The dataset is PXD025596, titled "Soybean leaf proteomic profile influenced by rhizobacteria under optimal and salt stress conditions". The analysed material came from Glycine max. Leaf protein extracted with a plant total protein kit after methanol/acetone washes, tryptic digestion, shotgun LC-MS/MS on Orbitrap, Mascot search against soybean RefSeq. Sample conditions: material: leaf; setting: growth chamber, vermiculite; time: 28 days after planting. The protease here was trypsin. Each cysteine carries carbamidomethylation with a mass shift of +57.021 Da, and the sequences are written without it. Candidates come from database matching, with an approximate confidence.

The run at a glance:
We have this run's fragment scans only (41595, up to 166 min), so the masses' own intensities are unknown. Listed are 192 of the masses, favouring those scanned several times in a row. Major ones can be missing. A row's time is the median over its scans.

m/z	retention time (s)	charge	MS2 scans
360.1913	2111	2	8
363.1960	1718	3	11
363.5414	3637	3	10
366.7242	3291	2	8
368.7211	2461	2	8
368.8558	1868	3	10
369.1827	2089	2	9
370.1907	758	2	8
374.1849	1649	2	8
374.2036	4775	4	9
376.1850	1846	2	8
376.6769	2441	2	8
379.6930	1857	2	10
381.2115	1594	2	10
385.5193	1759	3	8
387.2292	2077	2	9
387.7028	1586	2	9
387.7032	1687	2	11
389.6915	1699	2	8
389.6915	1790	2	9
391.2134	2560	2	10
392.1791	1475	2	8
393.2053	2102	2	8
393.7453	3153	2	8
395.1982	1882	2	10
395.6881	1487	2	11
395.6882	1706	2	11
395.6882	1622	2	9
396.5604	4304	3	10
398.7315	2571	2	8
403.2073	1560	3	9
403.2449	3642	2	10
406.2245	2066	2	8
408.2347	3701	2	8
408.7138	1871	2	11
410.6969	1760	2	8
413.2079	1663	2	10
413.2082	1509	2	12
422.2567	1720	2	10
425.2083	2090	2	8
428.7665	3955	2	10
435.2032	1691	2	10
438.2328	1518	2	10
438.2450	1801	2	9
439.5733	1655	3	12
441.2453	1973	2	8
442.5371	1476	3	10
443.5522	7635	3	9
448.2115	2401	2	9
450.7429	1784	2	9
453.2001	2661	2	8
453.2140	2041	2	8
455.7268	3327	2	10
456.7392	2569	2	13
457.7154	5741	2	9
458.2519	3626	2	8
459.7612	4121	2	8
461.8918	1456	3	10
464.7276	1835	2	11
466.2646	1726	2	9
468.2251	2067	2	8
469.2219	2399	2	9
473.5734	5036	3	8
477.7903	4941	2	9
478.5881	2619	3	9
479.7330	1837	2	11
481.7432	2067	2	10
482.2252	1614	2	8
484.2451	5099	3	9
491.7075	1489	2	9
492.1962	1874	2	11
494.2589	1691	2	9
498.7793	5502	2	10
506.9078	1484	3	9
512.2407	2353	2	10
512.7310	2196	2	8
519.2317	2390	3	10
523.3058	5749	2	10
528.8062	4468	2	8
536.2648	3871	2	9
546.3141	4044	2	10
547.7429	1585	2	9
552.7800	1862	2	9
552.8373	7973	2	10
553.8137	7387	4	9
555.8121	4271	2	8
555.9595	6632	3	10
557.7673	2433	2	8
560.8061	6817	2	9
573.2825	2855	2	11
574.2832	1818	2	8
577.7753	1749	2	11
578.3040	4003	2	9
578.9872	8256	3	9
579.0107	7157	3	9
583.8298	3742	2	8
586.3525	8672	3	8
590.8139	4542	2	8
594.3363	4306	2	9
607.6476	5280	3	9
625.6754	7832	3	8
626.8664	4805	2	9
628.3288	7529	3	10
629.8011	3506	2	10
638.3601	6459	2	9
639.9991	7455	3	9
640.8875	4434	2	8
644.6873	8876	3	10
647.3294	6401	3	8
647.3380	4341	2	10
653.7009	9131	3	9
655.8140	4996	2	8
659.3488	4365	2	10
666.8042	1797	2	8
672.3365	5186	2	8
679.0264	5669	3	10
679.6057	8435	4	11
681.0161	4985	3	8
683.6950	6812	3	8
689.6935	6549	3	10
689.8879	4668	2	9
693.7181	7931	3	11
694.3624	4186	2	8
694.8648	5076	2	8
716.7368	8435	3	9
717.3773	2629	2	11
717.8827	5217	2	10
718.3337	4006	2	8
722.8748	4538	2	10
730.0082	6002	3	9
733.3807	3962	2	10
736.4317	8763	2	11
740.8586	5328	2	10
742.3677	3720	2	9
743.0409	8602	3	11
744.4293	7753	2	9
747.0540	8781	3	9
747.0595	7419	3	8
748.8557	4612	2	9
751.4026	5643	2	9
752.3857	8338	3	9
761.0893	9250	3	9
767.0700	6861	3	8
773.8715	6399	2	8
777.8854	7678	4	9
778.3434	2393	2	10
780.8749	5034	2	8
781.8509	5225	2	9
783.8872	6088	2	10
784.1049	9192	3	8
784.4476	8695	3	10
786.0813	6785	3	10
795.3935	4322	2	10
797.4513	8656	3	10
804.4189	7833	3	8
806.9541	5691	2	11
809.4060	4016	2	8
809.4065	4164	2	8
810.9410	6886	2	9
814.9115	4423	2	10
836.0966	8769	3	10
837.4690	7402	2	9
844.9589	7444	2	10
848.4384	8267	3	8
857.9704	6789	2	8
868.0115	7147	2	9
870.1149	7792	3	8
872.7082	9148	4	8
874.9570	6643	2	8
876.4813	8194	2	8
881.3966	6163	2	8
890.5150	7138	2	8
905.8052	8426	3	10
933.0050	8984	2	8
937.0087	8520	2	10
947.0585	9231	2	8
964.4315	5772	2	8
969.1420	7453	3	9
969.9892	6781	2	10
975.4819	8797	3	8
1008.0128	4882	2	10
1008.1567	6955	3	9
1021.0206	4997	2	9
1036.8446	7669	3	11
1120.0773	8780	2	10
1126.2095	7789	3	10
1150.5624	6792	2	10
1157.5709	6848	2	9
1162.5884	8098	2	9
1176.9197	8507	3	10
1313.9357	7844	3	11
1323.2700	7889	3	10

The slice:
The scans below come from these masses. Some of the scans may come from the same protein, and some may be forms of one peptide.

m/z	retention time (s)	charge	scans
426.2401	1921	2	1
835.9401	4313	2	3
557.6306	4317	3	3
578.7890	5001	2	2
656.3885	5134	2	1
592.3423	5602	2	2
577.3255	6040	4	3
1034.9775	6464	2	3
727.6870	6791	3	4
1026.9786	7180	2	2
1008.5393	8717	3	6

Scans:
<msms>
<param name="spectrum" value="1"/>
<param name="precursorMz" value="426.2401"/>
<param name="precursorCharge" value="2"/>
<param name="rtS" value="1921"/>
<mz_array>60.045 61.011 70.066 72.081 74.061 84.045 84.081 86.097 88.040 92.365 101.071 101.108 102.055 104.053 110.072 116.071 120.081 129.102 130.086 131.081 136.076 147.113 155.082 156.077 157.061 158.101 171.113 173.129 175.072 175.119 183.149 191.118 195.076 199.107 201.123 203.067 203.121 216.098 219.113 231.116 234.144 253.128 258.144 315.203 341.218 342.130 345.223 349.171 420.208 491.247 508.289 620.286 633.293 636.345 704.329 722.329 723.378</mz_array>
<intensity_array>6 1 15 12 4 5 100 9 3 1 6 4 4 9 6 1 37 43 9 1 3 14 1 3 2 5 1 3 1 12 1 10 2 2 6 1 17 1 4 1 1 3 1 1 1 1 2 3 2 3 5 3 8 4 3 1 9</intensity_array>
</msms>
Fragment annotation: 175.12 -> y_1 +R; 345.22 -> y_3 +AV; 508.29 -> y_4 +Y; 636.35 -> y_5 +Q; 723.38 -> y_6 +S; 199.11 -> b_2-NH3; 101.11 -> a_1; 60.05 -> S immonium; 72.08 -> V immonium; 84.05 -> Q-NH3 immonium; 84.08 -> K-NH3 immonium; 101.07 -> Q immonium; 136.08 -> Y immonium
Sequence: KSQYAVR
Certainty: 90%
Probably co-isolated: MVEAASDK, 2+, precursor 425.70. Ions: 147.11 -> y_1; 231.12 -> b_2; 349.17 -> y_3; 420.21 -> y_4; 491.25 -> y_5; 620.29 -> y_6

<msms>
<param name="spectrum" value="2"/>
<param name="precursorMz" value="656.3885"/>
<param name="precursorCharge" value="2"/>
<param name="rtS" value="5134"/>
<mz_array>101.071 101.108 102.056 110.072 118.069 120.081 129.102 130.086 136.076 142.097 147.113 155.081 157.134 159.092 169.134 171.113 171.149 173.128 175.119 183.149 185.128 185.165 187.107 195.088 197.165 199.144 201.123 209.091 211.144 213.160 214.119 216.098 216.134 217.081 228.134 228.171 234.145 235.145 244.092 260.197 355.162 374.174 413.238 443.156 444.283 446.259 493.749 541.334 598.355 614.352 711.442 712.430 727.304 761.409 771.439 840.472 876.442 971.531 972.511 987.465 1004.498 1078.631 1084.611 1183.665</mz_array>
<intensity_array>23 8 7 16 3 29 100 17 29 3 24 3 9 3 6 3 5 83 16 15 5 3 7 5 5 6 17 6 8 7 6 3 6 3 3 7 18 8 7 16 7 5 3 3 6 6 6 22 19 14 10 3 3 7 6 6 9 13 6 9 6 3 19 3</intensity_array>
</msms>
Fragment annotation: 147.11 -> y_1 +K; 234.15 -> y_2 +S; 444.28 -> y_4 +PI; 541.33 -> y_5 +P; 598.36 -> y_6 +G; 711.44 -> y_7 +L; 840.47 -> y_8 +E; 971.53 -> y_9 +M; 1084.61 -> y_10 +L; 1183.67 -> y_11 +V; 228.17 -> b_2 +KV; 771.44 -> b_7; 1078.63 -> b_10 +PPI; 129.10 -> y_1-H2O; 130.09 -> y_1-NH3; 216.13 -> y_2-H2O; 211.14 -> b_2-NH3; 101.11 -> a_1; 374.17 -> internal LME; 102.06 -> E immonium
Sequence: KVLMELGPPISK
Certainty: 99%

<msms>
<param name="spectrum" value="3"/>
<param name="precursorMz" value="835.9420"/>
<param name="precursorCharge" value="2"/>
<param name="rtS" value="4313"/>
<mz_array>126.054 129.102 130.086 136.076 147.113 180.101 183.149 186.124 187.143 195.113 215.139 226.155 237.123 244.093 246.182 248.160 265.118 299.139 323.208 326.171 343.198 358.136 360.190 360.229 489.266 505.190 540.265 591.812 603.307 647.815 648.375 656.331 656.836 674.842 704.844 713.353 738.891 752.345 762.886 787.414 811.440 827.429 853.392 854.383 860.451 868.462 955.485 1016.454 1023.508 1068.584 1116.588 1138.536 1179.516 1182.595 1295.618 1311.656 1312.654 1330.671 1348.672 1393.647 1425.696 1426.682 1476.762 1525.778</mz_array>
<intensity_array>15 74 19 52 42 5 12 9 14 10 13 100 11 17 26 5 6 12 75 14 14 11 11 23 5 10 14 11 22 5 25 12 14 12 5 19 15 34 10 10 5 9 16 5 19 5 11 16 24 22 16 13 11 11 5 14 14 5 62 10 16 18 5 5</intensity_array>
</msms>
Fragment annotation: 147.11 -> y_1 +K; 246.18 -> y_2 +V; 360.23 -> y_3 +N; 489.27 -> y_4 +E; 603.31 -> y_5 +N; 860.45 -> y_8 +GSI; 1023.51 -> y_9 +Y; 1138.54 -> y_10 +D; 1348.67 -> y_12 +PL; 674.84 -> y_12 2+; 1476.76 -> y_13 +K; 738.89 -> y_13 2+; 787.41 -> y_14 2+ +P; 195.11 -> b_2 +PP; 323.21 -> b_3 +K; 648.38 -> b_6 +PLD; 811.44 -> b_7 +Y; 868.46 -> b_8 +G; 955.49 -> b_9 +S; 1068.58 -> b_10 +I; 1182.60 -> b_11 +N; 591.81 -> b_11 2+; 1311.66 -> b_12 +E; 656.33 -> b_12 2+; 1425.70 -> b_13 +N; 713.35 -> b_13 2+; 762.89 -> b_14 2+ +V; 129.10 -> y_1-H2O; 130.09 -> y_1-NH3; 343.20 -> y_3-NH3; 1330.67 -> y_12-H2O; 647.82 -> b_12-NH3 2+; 704.84 -> b_13-NH3 2+; 827.43 -> parent-NH3 2+; 226.16 -> internal PK; 244.09 -> internal NE; 326.17 -> internal PLD; 358.14 -> internal NEN; 136.08 -> Y immonium; 656.84 -> b_12 2+ 13C; 1312.65 -> b_12 13C
Sequence: PPKPLDYGSINENVK
Certainty: 99%

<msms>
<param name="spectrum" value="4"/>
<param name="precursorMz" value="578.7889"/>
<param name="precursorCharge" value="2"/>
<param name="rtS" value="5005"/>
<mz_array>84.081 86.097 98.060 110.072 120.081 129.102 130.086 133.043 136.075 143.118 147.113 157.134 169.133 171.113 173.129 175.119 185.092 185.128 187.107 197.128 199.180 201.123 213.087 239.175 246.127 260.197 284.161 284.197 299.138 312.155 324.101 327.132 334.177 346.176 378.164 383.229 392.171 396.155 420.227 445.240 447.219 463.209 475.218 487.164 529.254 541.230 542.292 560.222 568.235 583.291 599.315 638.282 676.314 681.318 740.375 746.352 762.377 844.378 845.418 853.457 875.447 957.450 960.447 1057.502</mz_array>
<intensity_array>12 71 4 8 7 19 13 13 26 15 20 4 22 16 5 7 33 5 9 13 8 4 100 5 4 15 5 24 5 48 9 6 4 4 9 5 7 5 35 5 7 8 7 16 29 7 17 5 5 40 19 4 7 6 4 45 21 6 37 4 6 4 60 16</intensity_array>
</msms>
Fragment annotation: 147.11 -> y_1 +K; 260.20 -> y_2 +L; 420.23 -> y_3 +C; 583.29 -> y_4 +Y; 746.35 -> y_5 +Y; 845.42 -> y_6 +V; 960.45 -> y_7 +D; 1057.50 -> y_8 +P; 529.25 -> y_8 2+; 197.13 -> b_2 +VP; 312.16 -> b_3 +D; 129.10 -> y_1-H2O; 130.09 -> y_1-NH3; 169.13 -> a_2; 284.16 -> a_3; 185.09 -> internal PD-CO; 213.09 -> internal PD; 299.14 -> internal YY-CO; 324.10 -> internal YC; 327.13 -> internal YY; 378.16 -> internal DVY; 475.22 -> internal PDVY; 487.16 -> internal YYC; 541.23 -> internal DVYY; 638.28 -> internal PDVYY; 84.08 -> K-NH3 immonium; 86.10 -> L/I immonium; 133.04 -> C(cam) immonium; 136.08 -> Y immonium
Sequence: VPDVYYCLK
Certainty: 99%

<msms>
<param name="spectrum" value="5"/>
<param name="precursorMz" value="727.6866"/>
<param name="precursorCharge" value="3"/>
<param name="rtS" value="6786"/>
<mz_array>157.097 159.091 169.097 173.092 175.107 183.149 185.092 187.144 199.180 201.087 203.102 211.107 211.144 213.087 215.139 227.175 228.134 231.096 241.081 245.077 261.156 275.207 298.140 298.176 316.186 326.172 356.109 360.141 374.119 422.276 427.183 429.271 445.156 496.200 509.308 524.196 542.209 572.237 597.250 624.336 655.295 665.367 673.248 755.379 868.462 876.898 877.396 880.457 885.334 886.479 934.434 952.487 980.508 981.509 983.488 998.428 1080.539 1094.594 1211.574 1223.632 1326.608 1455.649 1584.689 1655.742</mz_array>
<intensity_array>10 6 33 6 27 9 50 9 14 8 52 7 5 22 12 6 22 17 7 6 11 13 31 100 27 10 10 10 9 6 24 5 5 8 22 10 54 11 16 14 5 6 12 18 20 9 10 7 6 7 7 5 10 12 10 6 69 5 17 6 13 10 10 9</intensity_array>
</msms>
Fragment annotation: 275.21 -> y_2 +KK; 422.28 -> y_3 +F; 509.31 -> y_4 +S; 624.34 -> y_5 +D; 755.38 -> y_6 +M; 868.46 -> y_7 +I; 983.49 -> y_8 +D; 1080.54 -> y_9 +P; 1211.57 -> y_10 +M; 1326.61 -> y_11 +D; 1455.65 -> y_12 +E; 1584.69 -> y_13 +E; 1655.74 -> y_14 +A; 876.90 -> y_15 2+ +P; 203.10 -> b_2 +TT; 316.19 -> b_3 +I; 429.27 -> b_4 +L; 655.30 -> y_11-NH3 2+; 185.09 -> b_2-H2O; 298.18 -> b_3-H2O; 175.11 -> a_2; 169.10 -> internal PA; 173.09 -> internal AE-CO; 183.15 -> internal LP-CO; 187.14 -> internal TI-CO; 199.18 -> internal IL-CO; 201.09 -> internal AE; 211.14 -> internal LP; 213.09 -> internal PD; 215.14 -> internal TI; 227.18 -> internal IL; 245.08 -> internal ED; 298.14 -> internal PAE; 326.17 -> internal PDI; 356.11 -> internal EED-H2O; 374.12 -> internal EED; 427.18 -> internal PAEE; 445.16 -> internal AEED; 542.21 -> internal PAEED; 572.24 -> internal PDIMD; 673.25 -> internal PAEEDM; 877.40 -> y_15 2+ 13C
Sequence: TTILPAEEDMPDIMDSFKK
Certainty: 99%

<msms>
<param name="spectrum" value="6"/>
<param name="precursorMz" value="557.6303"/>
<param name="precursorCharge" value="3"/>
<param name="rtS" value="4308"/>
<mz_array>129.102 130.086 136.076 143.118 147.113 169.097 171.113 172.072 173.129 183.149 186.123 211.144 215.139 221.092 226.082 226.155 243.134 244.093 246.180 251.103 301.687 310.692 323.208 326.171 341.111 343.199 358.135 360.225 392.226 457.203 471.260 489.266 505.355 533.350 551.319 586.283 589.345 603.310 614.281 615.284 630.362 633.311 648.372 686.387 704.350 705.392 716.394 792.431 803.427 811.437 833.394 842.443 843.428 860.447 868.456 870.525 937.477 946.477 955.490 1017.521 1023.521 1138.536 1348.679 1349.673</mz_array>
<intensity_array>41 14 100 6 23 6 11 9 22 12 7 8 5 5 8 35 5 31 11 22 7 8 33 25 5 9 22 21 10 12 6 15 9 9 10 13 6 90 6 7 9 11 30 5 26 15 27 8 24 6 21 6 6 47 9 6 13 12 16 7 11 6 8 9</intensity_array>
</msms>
Same neutral mass as scan 3, at another charge and at about the same time. Recurring here: that scan's y_1, y_2, y_3, y_4, y_5, y_8, y_10 and y_12.
Fragment annotation: 147.11 -> y_1 +K; 246.18 -> y_2 +V; 360.23 -> y_3 +N; 489.27 -> y_4 +E; 603.31 -> y_5 +N; 716.39 -> y_6 +I; 803.43 -> y_7 +S; 860.45 -> y_8 +G; 1138.54 -> y_10 +DY; 1348.68 -> y_12 +PL; 323.21 -> b_3 +PPK; 533.35 -> b_5 +PL; 648.37 -> b_6 +D; 811.44 -> b_7 +Y; 868.46 -> b_8 +G; 955.49 -> b_9 +S; 129.10 -> y_1-H2O; 130.09 -> y_1-NH3; 343.20 -> y_3-NH3; 471.26 -> y_4-H2O; 586.28 -> y_5-NH3; 842.44 -> y_8-H2O; 843.43 -> y_8-NH3; 630.36 -> b_6-H2O; 937.48 -> b_9-H2O; 704.35 -> b_13-H2O 2+; 183.15 -> internal PL-CO; 211.14 -> internal PL; 221.09 -> internal YG; 226.08 -> internal NE-H2O; 226.16 -> internal PK; 244.09 -> internal NE; 326.17 -> internal PLD; 358.14 -> internal NEN; 457.20 -> internal NENV; 551.32 -> internal PKPLD; 136.08 -> Y immonium; 1349.67 -> y_12 13C
Sequence: PPKPLDYGSINENVK
Certainty: 99%

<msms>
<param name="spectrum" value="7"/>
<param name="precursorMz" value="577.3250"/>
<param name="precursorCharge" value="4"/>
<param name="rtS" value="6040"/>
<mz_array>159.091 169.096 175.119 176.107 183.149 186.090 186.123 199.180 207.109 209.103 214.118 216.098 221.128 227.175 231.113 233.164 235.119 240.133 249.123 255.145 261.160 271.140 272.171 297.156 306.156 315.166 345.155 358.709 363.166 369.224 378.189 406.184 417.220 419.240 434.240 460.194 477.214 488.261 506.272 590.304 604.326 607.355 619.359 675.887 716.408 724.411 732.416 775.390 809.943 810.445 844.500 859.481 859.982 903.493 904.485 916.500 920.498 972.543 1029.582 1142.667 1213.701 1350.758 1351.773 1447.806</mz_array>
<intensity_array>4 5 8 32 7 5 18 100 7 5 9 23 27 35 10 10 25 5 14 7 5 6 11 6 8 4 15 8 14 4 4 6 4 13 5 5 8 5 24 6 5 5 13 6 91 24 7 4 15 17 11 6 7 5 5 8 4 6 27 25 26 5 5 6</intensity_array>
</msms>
Fragment annotation: 175.12 -> y_1 +R; 272.17 -> y_2 +P; 419.24 -> y_3 +F; 506.27 -> y_4 +S; 619.36 -> y_5 +L; 716.41 -> y_6 +P; 358.71 -> y_6 2+; 844.50 -> y_7 +K; 1029.58 -> y_9 +GQ; 1142.67 -> y_10 +L; 1213.70 -> y_11 +A; 607.36 -> y_11 2+; 1350.76 -> y_12 +H; 675.89 -> y_12 2+; 1447.81 -> y_13 +P; 724.41 -> y_13 2+; 809.94 -> y_15 2+ +GN; 916.50 -> y_17 2+ +NV; 227.18 -> b_2 +II; 255.15 -> y_2-NH3; 488.26 -> y_4-H2O; 199.18 -> a_2; 186.12 -> internal NV-CO; 209.10 -> internal HA; 214.12 -> internal NV; 216.10 -> internal TN; 221.13 -> internal FT-CO; 231.11 -> internal FT-H2O; 233.16 -> internal IF-CO; 235.12 -> internal PH; 249.12 -> internal FT; 261.16 -> internal IF; 271.14 -> internal NVG; 297.16 -> internal TNV-H2O; 306.16 -> internal PHA; 315.17 -> internal TNV; 345.16 -> internal FTN-H2O; 363.17 -> internal FTN; 406.18 -> internal GNPH; 810.45 -> y_15 2+ 13C
Sequence: IIFTNVGNPHALGQKPLSFPR
Certainty: 99%

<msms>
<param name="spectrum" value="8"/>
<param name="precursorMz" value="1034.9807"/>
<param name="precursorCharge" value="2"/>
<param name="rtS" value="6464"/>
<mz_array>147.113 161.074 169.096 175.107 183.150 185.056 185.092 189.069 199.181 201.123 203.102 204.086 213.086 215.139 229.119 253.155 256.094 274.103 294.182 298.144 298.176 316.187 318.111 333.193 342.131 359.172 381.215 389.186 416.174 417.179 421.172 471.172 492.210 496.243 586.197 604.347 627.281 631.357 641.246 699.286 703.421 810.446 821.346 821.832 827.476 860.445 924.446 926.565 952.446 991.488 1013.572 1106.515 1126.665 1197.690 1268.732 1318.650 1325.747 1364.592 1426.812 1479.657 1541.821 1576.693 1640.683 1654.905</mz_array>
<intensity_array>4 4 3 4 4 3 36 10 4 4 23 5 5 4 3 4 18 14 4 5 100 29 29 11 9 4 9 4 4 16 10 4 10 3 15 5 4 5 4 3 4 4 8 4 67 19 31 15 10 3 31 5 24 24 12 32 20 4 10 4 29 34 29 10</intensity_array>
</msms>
Fragment annotation: 147.11 -> y_1 +K; 294.18 -> y_2 +F; 381.22 -> y_3 +S; 496.24 -> y_4 +D; 627.28 -> y_5 +M; 952.45 -> y_8 +PDI; 1640.68 -> y_14; 203.10 -> b_2 +TT; 316.19 -> b_3 +I; 1576.69 -> y_14-CH4SO; 185.09 -> b_2-H2O; 298.18 -> b_3-H2O; 175.11 -> a_2
Sequence: TTILPAEEDM[Oxidation]PDIMDSFK
Certainty: 95%

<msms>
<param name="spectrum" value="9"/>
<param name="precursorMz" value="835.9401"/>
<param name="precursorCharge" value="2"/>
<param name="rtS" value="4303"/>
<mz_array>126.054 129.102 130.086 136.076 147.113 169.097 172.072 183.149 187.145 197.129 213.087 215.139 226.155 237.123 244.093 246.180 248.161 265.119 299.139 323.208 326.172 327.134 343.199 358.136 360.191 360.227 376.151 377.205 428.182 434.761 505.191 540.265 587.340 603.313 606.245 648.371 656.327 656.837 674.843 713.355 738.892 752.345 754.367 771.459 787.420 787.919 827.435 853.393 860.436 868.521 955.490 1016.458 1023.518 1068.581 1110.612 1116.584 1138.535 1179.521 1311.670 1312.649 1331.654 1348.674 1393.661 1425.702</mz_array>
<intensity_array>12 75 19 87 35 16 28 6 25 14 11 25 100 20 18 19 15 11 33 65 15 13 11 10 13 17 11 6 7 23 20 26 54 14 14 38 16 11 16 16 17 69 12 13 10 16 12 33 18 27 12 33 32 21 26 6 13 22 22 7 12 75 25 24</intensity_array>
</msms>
The same neutral mass as scan 6, at another charge and at about the same time. The peaks in common include scan 6's b_9, y_1, y_2, y_3, y_5, y_8, y_10 and y_12.
Fragment annotation: 147.11 -> y_1 +K; 246.18 -> y_2 +V; 360.23 -> y_3 +N; 603.31 -> y_5 +NE; 860.44 -> y_8 +GSI; 1023.52 -> y_9 +Y; 1138.54 -> y_10 +D; 1348.67 -> y_12 +PL; 674.84 -> y_12 2+; 738.89 -> y_13 2+ +K; 787.42 -> y_14 2+ +P; 323.21 -> b_3 +PPK; 648.37 -> b_6 +PLD; 955.49 -> b_9 +YGS; 1068.58 -> b_10 +I; 1311.67 -> b_12 +NE; 656.33 -> b_12 2+; 1425.70 -> b_13 +N; 713.36 -> b_13 2+; 129.10 -> y_1-H2O; 130.09 -> y_1-NH3; 343.20 -> y_3-NH3; 1331.65 -> y_12-NH3; 754.37 -> b_14-NH3 2+; 827.44 -> parent-NH3 2+; 226.16 -> internal PK; 244.09 -> internal NE; 326.17 -> internal PLD; 358.14 -> internal NEN; 136.08 -> Y immonium; 787.92 -> y_14 2+ 13C
Sequence: PPKPLDYGSINENVK
Certainty: 99%

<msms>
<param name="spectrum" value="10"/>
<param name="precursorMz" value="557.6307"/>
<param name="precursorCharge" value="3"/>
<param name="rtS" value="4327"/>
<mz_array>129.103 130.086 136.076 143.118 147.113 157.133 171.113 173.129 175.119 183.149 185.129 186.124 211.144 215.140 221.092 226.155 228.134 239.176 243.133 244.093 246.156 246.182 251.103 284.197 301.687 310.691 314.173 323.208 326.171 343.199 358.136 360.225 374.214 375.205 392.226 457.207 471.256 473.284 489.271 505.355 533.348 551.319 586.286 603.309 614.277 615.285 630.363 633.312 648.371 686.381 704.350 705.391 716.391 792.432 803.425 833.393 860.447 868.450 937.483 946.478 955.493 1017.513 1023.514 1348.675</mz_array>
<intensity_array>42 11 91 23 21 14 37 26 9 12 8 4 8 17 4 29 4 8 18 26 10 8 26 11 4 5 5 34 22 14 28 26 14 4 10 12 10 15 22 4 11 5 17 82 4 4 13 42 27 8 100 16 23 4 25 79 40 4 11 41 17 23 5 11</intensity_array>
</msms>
The same neutral mass as scan 3, at another charge and at about the same time. The peaks in common include scan 3's y_1, y_2, y_3, y_4, y_5, y_8, y_9 and y_12.
Fragment annotation: 147.11 -> y_1 +K; 246.18 -> y_2 +V; 360.23 -> y_3 +N; 489.27 -> y_4 +E; 603.31 -> y_5 +N; 716.39 -> y_6 +I; 803.43 -> y_7 +S; 860.45 -> y_8 +G; 1023.51 -> y_9 +Y; 1348.68 -> y_12 +PLD; 323.21 -> b_3 +PPK; 533.35 -> b_5 +PL; 648.37 -> b_6 +D; 868.45 -> b_8 +YG; 955.49 -> b_9 +S; 129.10 -> y_1-H2O; 130.09 -> y_1-NH3; 343.20 -> y_3-NH3; 471.26 -> y_4-H2O; 586.29 -> y_5-NH3; 630.36 -> b_6-H2O; 937.48 -> b_9-H2O; 704.35 -> b_13-H2O 2+; 183.15 -> internal PL-CO; 211.14 -> internal PL; 221.09 -> internal YG; 226.16 -> internal PK; 228.13 -> internal IN; 244.09 -> internal NE; 326.17 -> internal PLD; 358.14 -> internal NEN; 457.21 -> internal NENV; 551.32 -> internal PKPLD; 136.08 -> Y immonium
Sequence: PPKPLDYGSINENVK
Certainty: 99%

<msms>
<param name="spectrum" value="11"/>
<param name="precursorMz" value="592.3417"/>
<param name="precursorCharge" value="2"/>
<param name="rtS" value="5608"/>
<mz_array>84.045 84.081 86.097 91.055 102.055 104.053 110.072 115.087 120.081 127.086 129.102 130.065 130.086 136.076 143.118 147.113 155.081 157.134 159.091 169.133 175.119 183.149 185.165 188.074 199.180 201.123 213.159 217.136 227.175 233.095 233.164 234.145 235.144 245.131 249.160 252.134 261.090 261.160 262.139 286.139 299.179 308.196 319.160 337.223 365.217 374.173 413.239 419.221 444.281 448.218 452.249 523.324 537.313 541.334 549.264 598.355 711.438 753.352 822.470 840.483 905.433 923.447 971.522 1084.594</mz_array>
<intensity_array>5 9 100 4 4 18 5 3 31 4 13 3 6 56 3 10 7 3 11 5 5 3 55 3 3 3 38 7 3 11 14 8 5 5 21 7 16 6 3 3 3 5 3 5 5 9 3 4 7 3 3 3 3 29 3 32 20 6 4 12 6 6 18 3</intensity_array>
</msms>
Compared with scan 2, this peptide measures about 128.09 Da lighter. Shared peaks include that scan's y_1, y_2, y_4, y_5, y_6, y_7, y_8 and y_9.
Fragment annotation: 147.11 -> y_1 +K; 234.15 -> y_2 +S; 444.28 -> y_4 +PI; 541.33 -> y_5 +P; 598.36 -> y_6 +G; 711.44 -> y_7 +L; 840.48 -> y_8 +E; 971.52 -> y_9 +M; 213.16 -> b_2 +VL; 129.10 -> y_1-H2O; 130.09 -> y_1-NH3; 523.32 -> y_5-H2O; 822.47 -> y_8-H2O; 185.17 -> a_2; 127.09 -> internal GP-CO; 155.08 -> internal GP; 201.12 -> internal IS; 217.14 -> internal LM-CO; 233.10 -> internal ME-CO; 245.13 -> internal LM; 252.13 -> internal GPP; 261.09 -> internal ME; 308.20 -> internal PPI; 365.22 -> internal LGPP; 374.17 -> internal LME; 84.05 -> E-H2O immonium; 84.08 -> K-NH3 immonium; 86.10 -> L/I immonium; 102.06 -> E immonium; 104.05 -> M immonium
Sequence: VLMELGPPISK
Certainty: 99%

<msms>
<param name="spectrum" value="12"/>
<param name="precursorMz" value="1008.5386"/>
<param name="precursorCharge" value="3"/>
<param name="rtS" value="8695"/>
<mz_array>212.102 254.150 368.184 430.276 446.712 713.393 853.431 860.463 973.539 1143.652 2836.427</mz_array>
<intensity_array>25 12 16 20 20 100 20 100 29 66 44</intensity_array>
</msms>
Fragment annotation: 430.28 -> y_4; 713.39 -> y_7 +PAD; 860.46 -> y_8 +F; 973.54 -> y_9 +L; 1143.65 -> y_11 +GL; 853.43 -> b_8-NH3; 212.10 -> internal PN
Sequence: QVVALCQAPFLLDDPNVGLLFPADAIAR
Certainty: 60%

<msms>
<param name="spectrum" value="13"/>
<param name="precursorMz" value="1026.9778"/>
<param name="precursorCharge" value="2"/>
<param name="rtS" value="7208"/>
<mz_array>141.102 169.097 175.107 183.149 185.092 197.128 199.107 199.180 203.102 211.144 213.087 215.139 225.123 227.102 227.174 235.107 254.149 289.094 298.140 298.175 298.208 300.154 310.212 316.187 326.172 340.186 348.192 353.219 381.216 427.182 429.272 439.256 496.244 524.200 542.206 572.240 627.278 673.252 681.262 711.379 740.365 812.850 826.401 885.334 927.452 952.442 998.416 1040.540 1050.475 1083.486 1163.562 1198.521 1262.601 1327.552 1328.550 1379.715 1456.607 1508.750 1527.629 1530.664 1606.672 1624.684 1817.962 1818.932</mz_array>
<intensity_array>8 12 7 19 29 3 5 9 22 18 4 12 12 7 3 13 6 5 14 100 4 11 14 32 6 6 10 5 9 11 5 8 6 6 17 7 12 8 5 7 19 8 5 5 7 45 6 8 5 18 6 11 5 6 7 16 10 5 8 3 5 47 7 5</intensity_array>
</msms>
Against scan 8, the neutral mass is about 16.01 Da lighter. The peaks in common include that scan's b_2, b_3, y_3, y_4, y_5 and y_8. Moved by the same mass: scan 8's y_14 to 1624.68.
Fragment annotation: 381.22 -> y_3 +SFK; 496.24 -> y_4 +D; 627.28 -> y_5 +M; 740.37 -> y_6 +I; 952.44 -> y_8 +PD; 1083.49 -> y_9 +M; 1198.52 -> y_10 +D; 1327.55 -> y_11 +E; 1456.61 -> y_12 +E; 1527.63 -> y_13 +A; 1624.68 -> y_14 +P; 812.85 -> y_14 2+; 203.10 -> b_2 +TT; 316.19 -> b_3 +I; 429.27 -> b_4 +L; 1606.67 -> y_14-H2O; 185.09 -> b_2-H2O; 298.18 -> b_3-H2O; 175.11 -> a_2; 141.10 -> internal PA-CO; 169.10 -> internal PA; 183.15 -> internal LP-CO; 197.13 -> internal TI-H2O; 199.18 -> internal IL-CO; 211.14 -> internal LP; 213.09 -> internal PD; 215.14 -> internal TI; 227.17 -> internal IL; 298.14 -> internal PAE; 326.17 -> internal PDI; 427.18 -> internal PAEE; 542.21 -> internal PAEED; 572.24 -> internal PDIMD; 673.25 -> internal PAEEDM; 1328.55 -> y_11 13C
Sequence: TTILPAEEDMPDIMDSFK
Certainty: 99%
Probably co-isolated: YAIICQENGLVPIVEPEILTDGAHDIAK, 3+, precursor 1026.87. Ions: 235.11 -> b_2; 348.19 -> b_3; 711.38 -> y_7; 826.40 -> y_8; 927.45 -> y_9; 1040.54 -> y_10; 1379.72 -> y_13; 1508.75 -> y_14; 1817.96 -> y_17

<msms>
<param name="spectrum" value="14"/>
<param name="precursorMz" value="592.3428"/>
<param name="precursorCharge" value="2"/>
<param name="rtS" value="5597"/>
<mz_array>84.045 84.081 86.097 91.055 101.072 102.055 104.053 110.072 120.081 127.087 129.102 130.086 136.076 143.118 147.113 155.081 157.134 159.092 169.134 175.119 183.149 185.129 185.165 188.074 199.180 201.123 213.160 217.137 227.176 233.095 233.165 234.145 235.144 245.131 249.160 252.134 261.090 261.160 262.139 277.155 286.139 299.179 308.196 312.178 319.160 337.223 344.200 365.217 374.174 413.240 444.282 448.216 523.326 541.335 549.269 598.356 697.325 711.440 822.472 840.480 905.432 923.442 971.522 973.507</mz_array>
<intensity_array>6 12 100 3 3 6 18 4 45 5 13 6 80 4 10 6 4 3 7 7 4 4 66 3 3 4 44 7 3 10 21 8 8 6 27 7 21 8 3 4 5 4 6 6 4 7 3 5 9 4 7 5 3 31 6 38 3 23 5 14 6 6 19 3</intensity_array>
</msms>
The same precursor as scan 11 and at about the same time. The peaks in common include that scan's y_1, y_2, y_4, y_5, y_6, y_7, y_8 and y_9.
Fragment annotation: 147.11 -> y_1 +K; 234.15 -> y_2 +S; 444.28 -> y_4 +PI; 541.34 -> y_5 +P; 598.36 -> y_6 +G; 711.44 -> y_7 +L; 840.48 -> y_8 +E; 971.52 -> y_9 +M; 213.16 -> b_2 +VL; 344.20 -> b_3 +M; 129.10 -> y_1-H2O; 130.09 -> y_1-NH3; 523.33 -> y_5-H2O; 822.47 -> y_8-H2O; 185.17 -> a_2; 127.09 -> internal GP-CO; 155.08 -> internal GP; 201.12 -> internal IS; 217.14 -> internal LM-CO; 233.10 -> internal ME-CO; 245.13 -> internal LM; 252.13 -> internal GPP; 261.09 -> internal ME; 308.20 -> internal PPI; 365.22 -> internal LGPP; 374.17 -> internal LME; 84.05 -> E-H2O immonium; 84.08 -> K-NH3 immonium; 86.10 -> L/I immonium; 102.06 -> E immonium; 104.05 -> M immonium
Sequence: VLMELGPPISK
Certainty: 99%

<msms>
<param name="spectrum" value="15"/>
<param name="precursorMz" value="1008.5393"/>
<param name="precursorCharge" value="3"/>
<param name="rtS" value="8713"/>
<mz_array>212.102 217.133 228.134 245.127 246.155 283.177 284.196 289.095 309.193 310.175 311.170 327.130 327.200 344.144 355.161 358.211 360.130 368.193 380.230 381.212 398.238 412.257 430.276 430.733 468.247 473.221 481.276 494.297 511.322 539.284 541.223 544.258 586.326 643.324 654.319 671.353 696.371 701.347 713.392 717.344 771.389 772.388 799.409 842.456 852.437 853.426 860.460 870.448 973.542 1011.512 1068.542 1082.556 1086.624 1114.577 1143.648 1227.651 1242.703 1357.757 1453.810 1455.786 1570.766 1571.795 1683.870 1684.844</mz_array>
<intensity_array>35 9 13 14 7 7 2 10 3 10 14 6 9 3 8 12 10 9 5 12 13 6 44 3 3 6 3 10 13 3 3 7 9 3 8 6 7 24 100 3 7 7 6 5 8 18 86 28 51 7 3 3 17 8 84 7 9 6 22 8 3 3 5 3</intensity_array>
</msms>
Fragment annotation: 246.16 -> y_2 +AR; 430.28 -> y_4 +AI; 713.39 -> y_7 +PAD; 860.46 -> y_8 +F; 430.73 -> y_8 2+; 973.54 -> y_9 +L; 1086.62 -> y_10 +L; 1143.65 -> y_11 +G; 1453.81 -> y_14 +PNV; 1683.87 -> y_16 +DD; 228.13 -> b_2 +QV; 327.20 -> b_3 +V; 398.24 -> b_4 +A; 511.32 -> b_5 +L; 671.35 -> b_6 +C; 799.41 -> b_7 +Q; 870.45 -> b_8 +A; 1114.58 -> b_10 +PF; 1227.65 -> b_11 +L; 696.37 -> y_7-NH3; 842.46 -> y_8-H2O; 309.19 -> b_3-H2O; 310.18 -> b_3-NH3; 380.23 -> b_4-H2O; 381.21 -> b_4-NH3; 494.30 -> b_5-NH3; 852.44 -> b_8-H2O; 853.43 -> b_8-NH3; 212.10 -> internal PN; 217.13 -> internal PF-CO; 245.13 -> internal PF; 284.20 -> internal VAL; 289.10 -> internal CQ; 311.17 -> internal PNV; 327.13 -> internal DPN; 344.14 -> internal LDD; 355.16 -> internal PADA; 358.21 -> internal PFL; 360.13 -> internal CQA; 368.19 -> internal PNVG; 468.25 -> internal PADAI; 481.28 -> internal PNVGL; 539.28 -> internal PADAIA; 701.35 -> internal PFLLDD
Sequence: QVVALCQAPFLLDDPNVGLLFPADAIAR
Certainty: 99%

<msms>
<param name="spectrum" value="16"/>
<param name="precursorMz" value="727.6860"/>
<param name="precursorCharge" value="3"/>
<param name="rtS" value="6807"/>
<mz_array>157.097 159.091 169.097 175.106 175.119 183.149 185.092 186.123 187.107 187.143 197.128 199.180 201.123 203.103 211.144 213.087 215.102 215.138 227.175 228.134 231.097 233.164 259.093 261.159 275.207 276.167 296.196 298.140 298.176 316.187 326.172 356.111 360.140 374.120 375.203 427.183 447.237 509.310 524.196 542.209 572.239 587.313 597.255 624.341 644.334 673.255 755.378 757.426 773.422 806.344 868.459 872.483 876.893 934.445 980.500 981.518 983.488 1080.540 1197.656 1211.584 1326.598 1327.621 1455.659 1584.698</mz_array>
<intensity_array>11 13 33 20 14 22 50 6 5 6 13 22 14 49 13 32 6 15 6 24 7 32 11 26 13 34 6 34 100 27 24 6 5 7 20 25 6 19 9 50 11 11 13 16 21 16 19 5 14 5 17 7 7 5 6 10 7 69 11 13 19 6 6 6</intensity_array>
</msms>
Same precursor as scan 5 and at about the same time. Shared peaks include that scan's y_7, y_8, y_9, y_10, y_11, y_12, y_13 and y_15 2+.
Fragment annotation: 275.21 -> y_2 +KK; 509.31 -> y_4 +SF; 624.34 -> y_5 +D; 755.38 -> y_6 +M; 868.46 -> y_7 +I; 983.49 -> y_8 +D; 1080.54 -> y_9 +P; 1211.58 -> y_10 +M; 1326.60 -> y_11 +D; 1455.66 -> y_12 +E; 1584.70 -> y_13 +E; 876.89 -> y_15 2+ +PA; 203.10 -> b_2 +TT; 316.19 -> b_3 +I; 185.09 -> b_2-H2O; 298.18 -> b_3-H2O; 175.11 -> a_2; 298.14 -> internal PAE; 326.17 -> internal PDI; 356.11 -> internal EED-H2O; 374.12 -> internal EED; 427.18 -> internal PAEE; 542.21 -> internal PAEED; 572.24 -> internal PDIMD; 673.26 -> internal PAEEDM
Sequence: TTILPAEEDMPDIMDSFKK
Certainty: 99%

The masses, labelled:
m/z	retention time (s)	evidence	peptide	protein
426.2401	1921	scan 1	KSQYAVR	ALAAT2
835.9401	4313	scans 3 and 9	PPKPLDYGSINENVK	ALAAT2
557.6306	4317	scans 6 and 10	PPKPLDYGSINENVK	ALAAT2
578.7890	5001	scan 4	VPDVYYCLK	a variant or close relative of ALAAT2
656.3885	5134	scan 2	KVLMELGPPISK	a variant or close relative of ALAAT2
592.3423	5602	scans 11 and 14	VLMELGPPISK	a variant or close relative of ALAAT2
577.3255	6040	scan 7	IIFTNVGNPHALGQKPLSFPR	ALAAT2
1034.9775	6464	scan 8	TTILPAEEDM[Oxidation]PDIMDSFK	a variant or close relative of ALAAT2
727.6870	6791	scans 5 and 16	TTILPAEEDMPDIMDSFKK	a variant or close relative of ALAAT2
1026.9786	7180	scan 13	TTILPAEEDMPDIMDSFK	a variant or close relative of ALAAT2
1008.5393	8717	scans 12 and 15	QVVALCQAPFLLDDPNVGLLFPADAIAR	ALAAT2

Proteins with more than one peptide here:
- Scans 1, 2, 3, 4, 5, 6, 7, 8, 9, 10, 11, 13, 14, 15 and 16: 9 peptides of Aminotransferase class I/classII large domain-containing protein (ALAAT2, I1J547) or of its close relatives. Scan 12 may belong here too.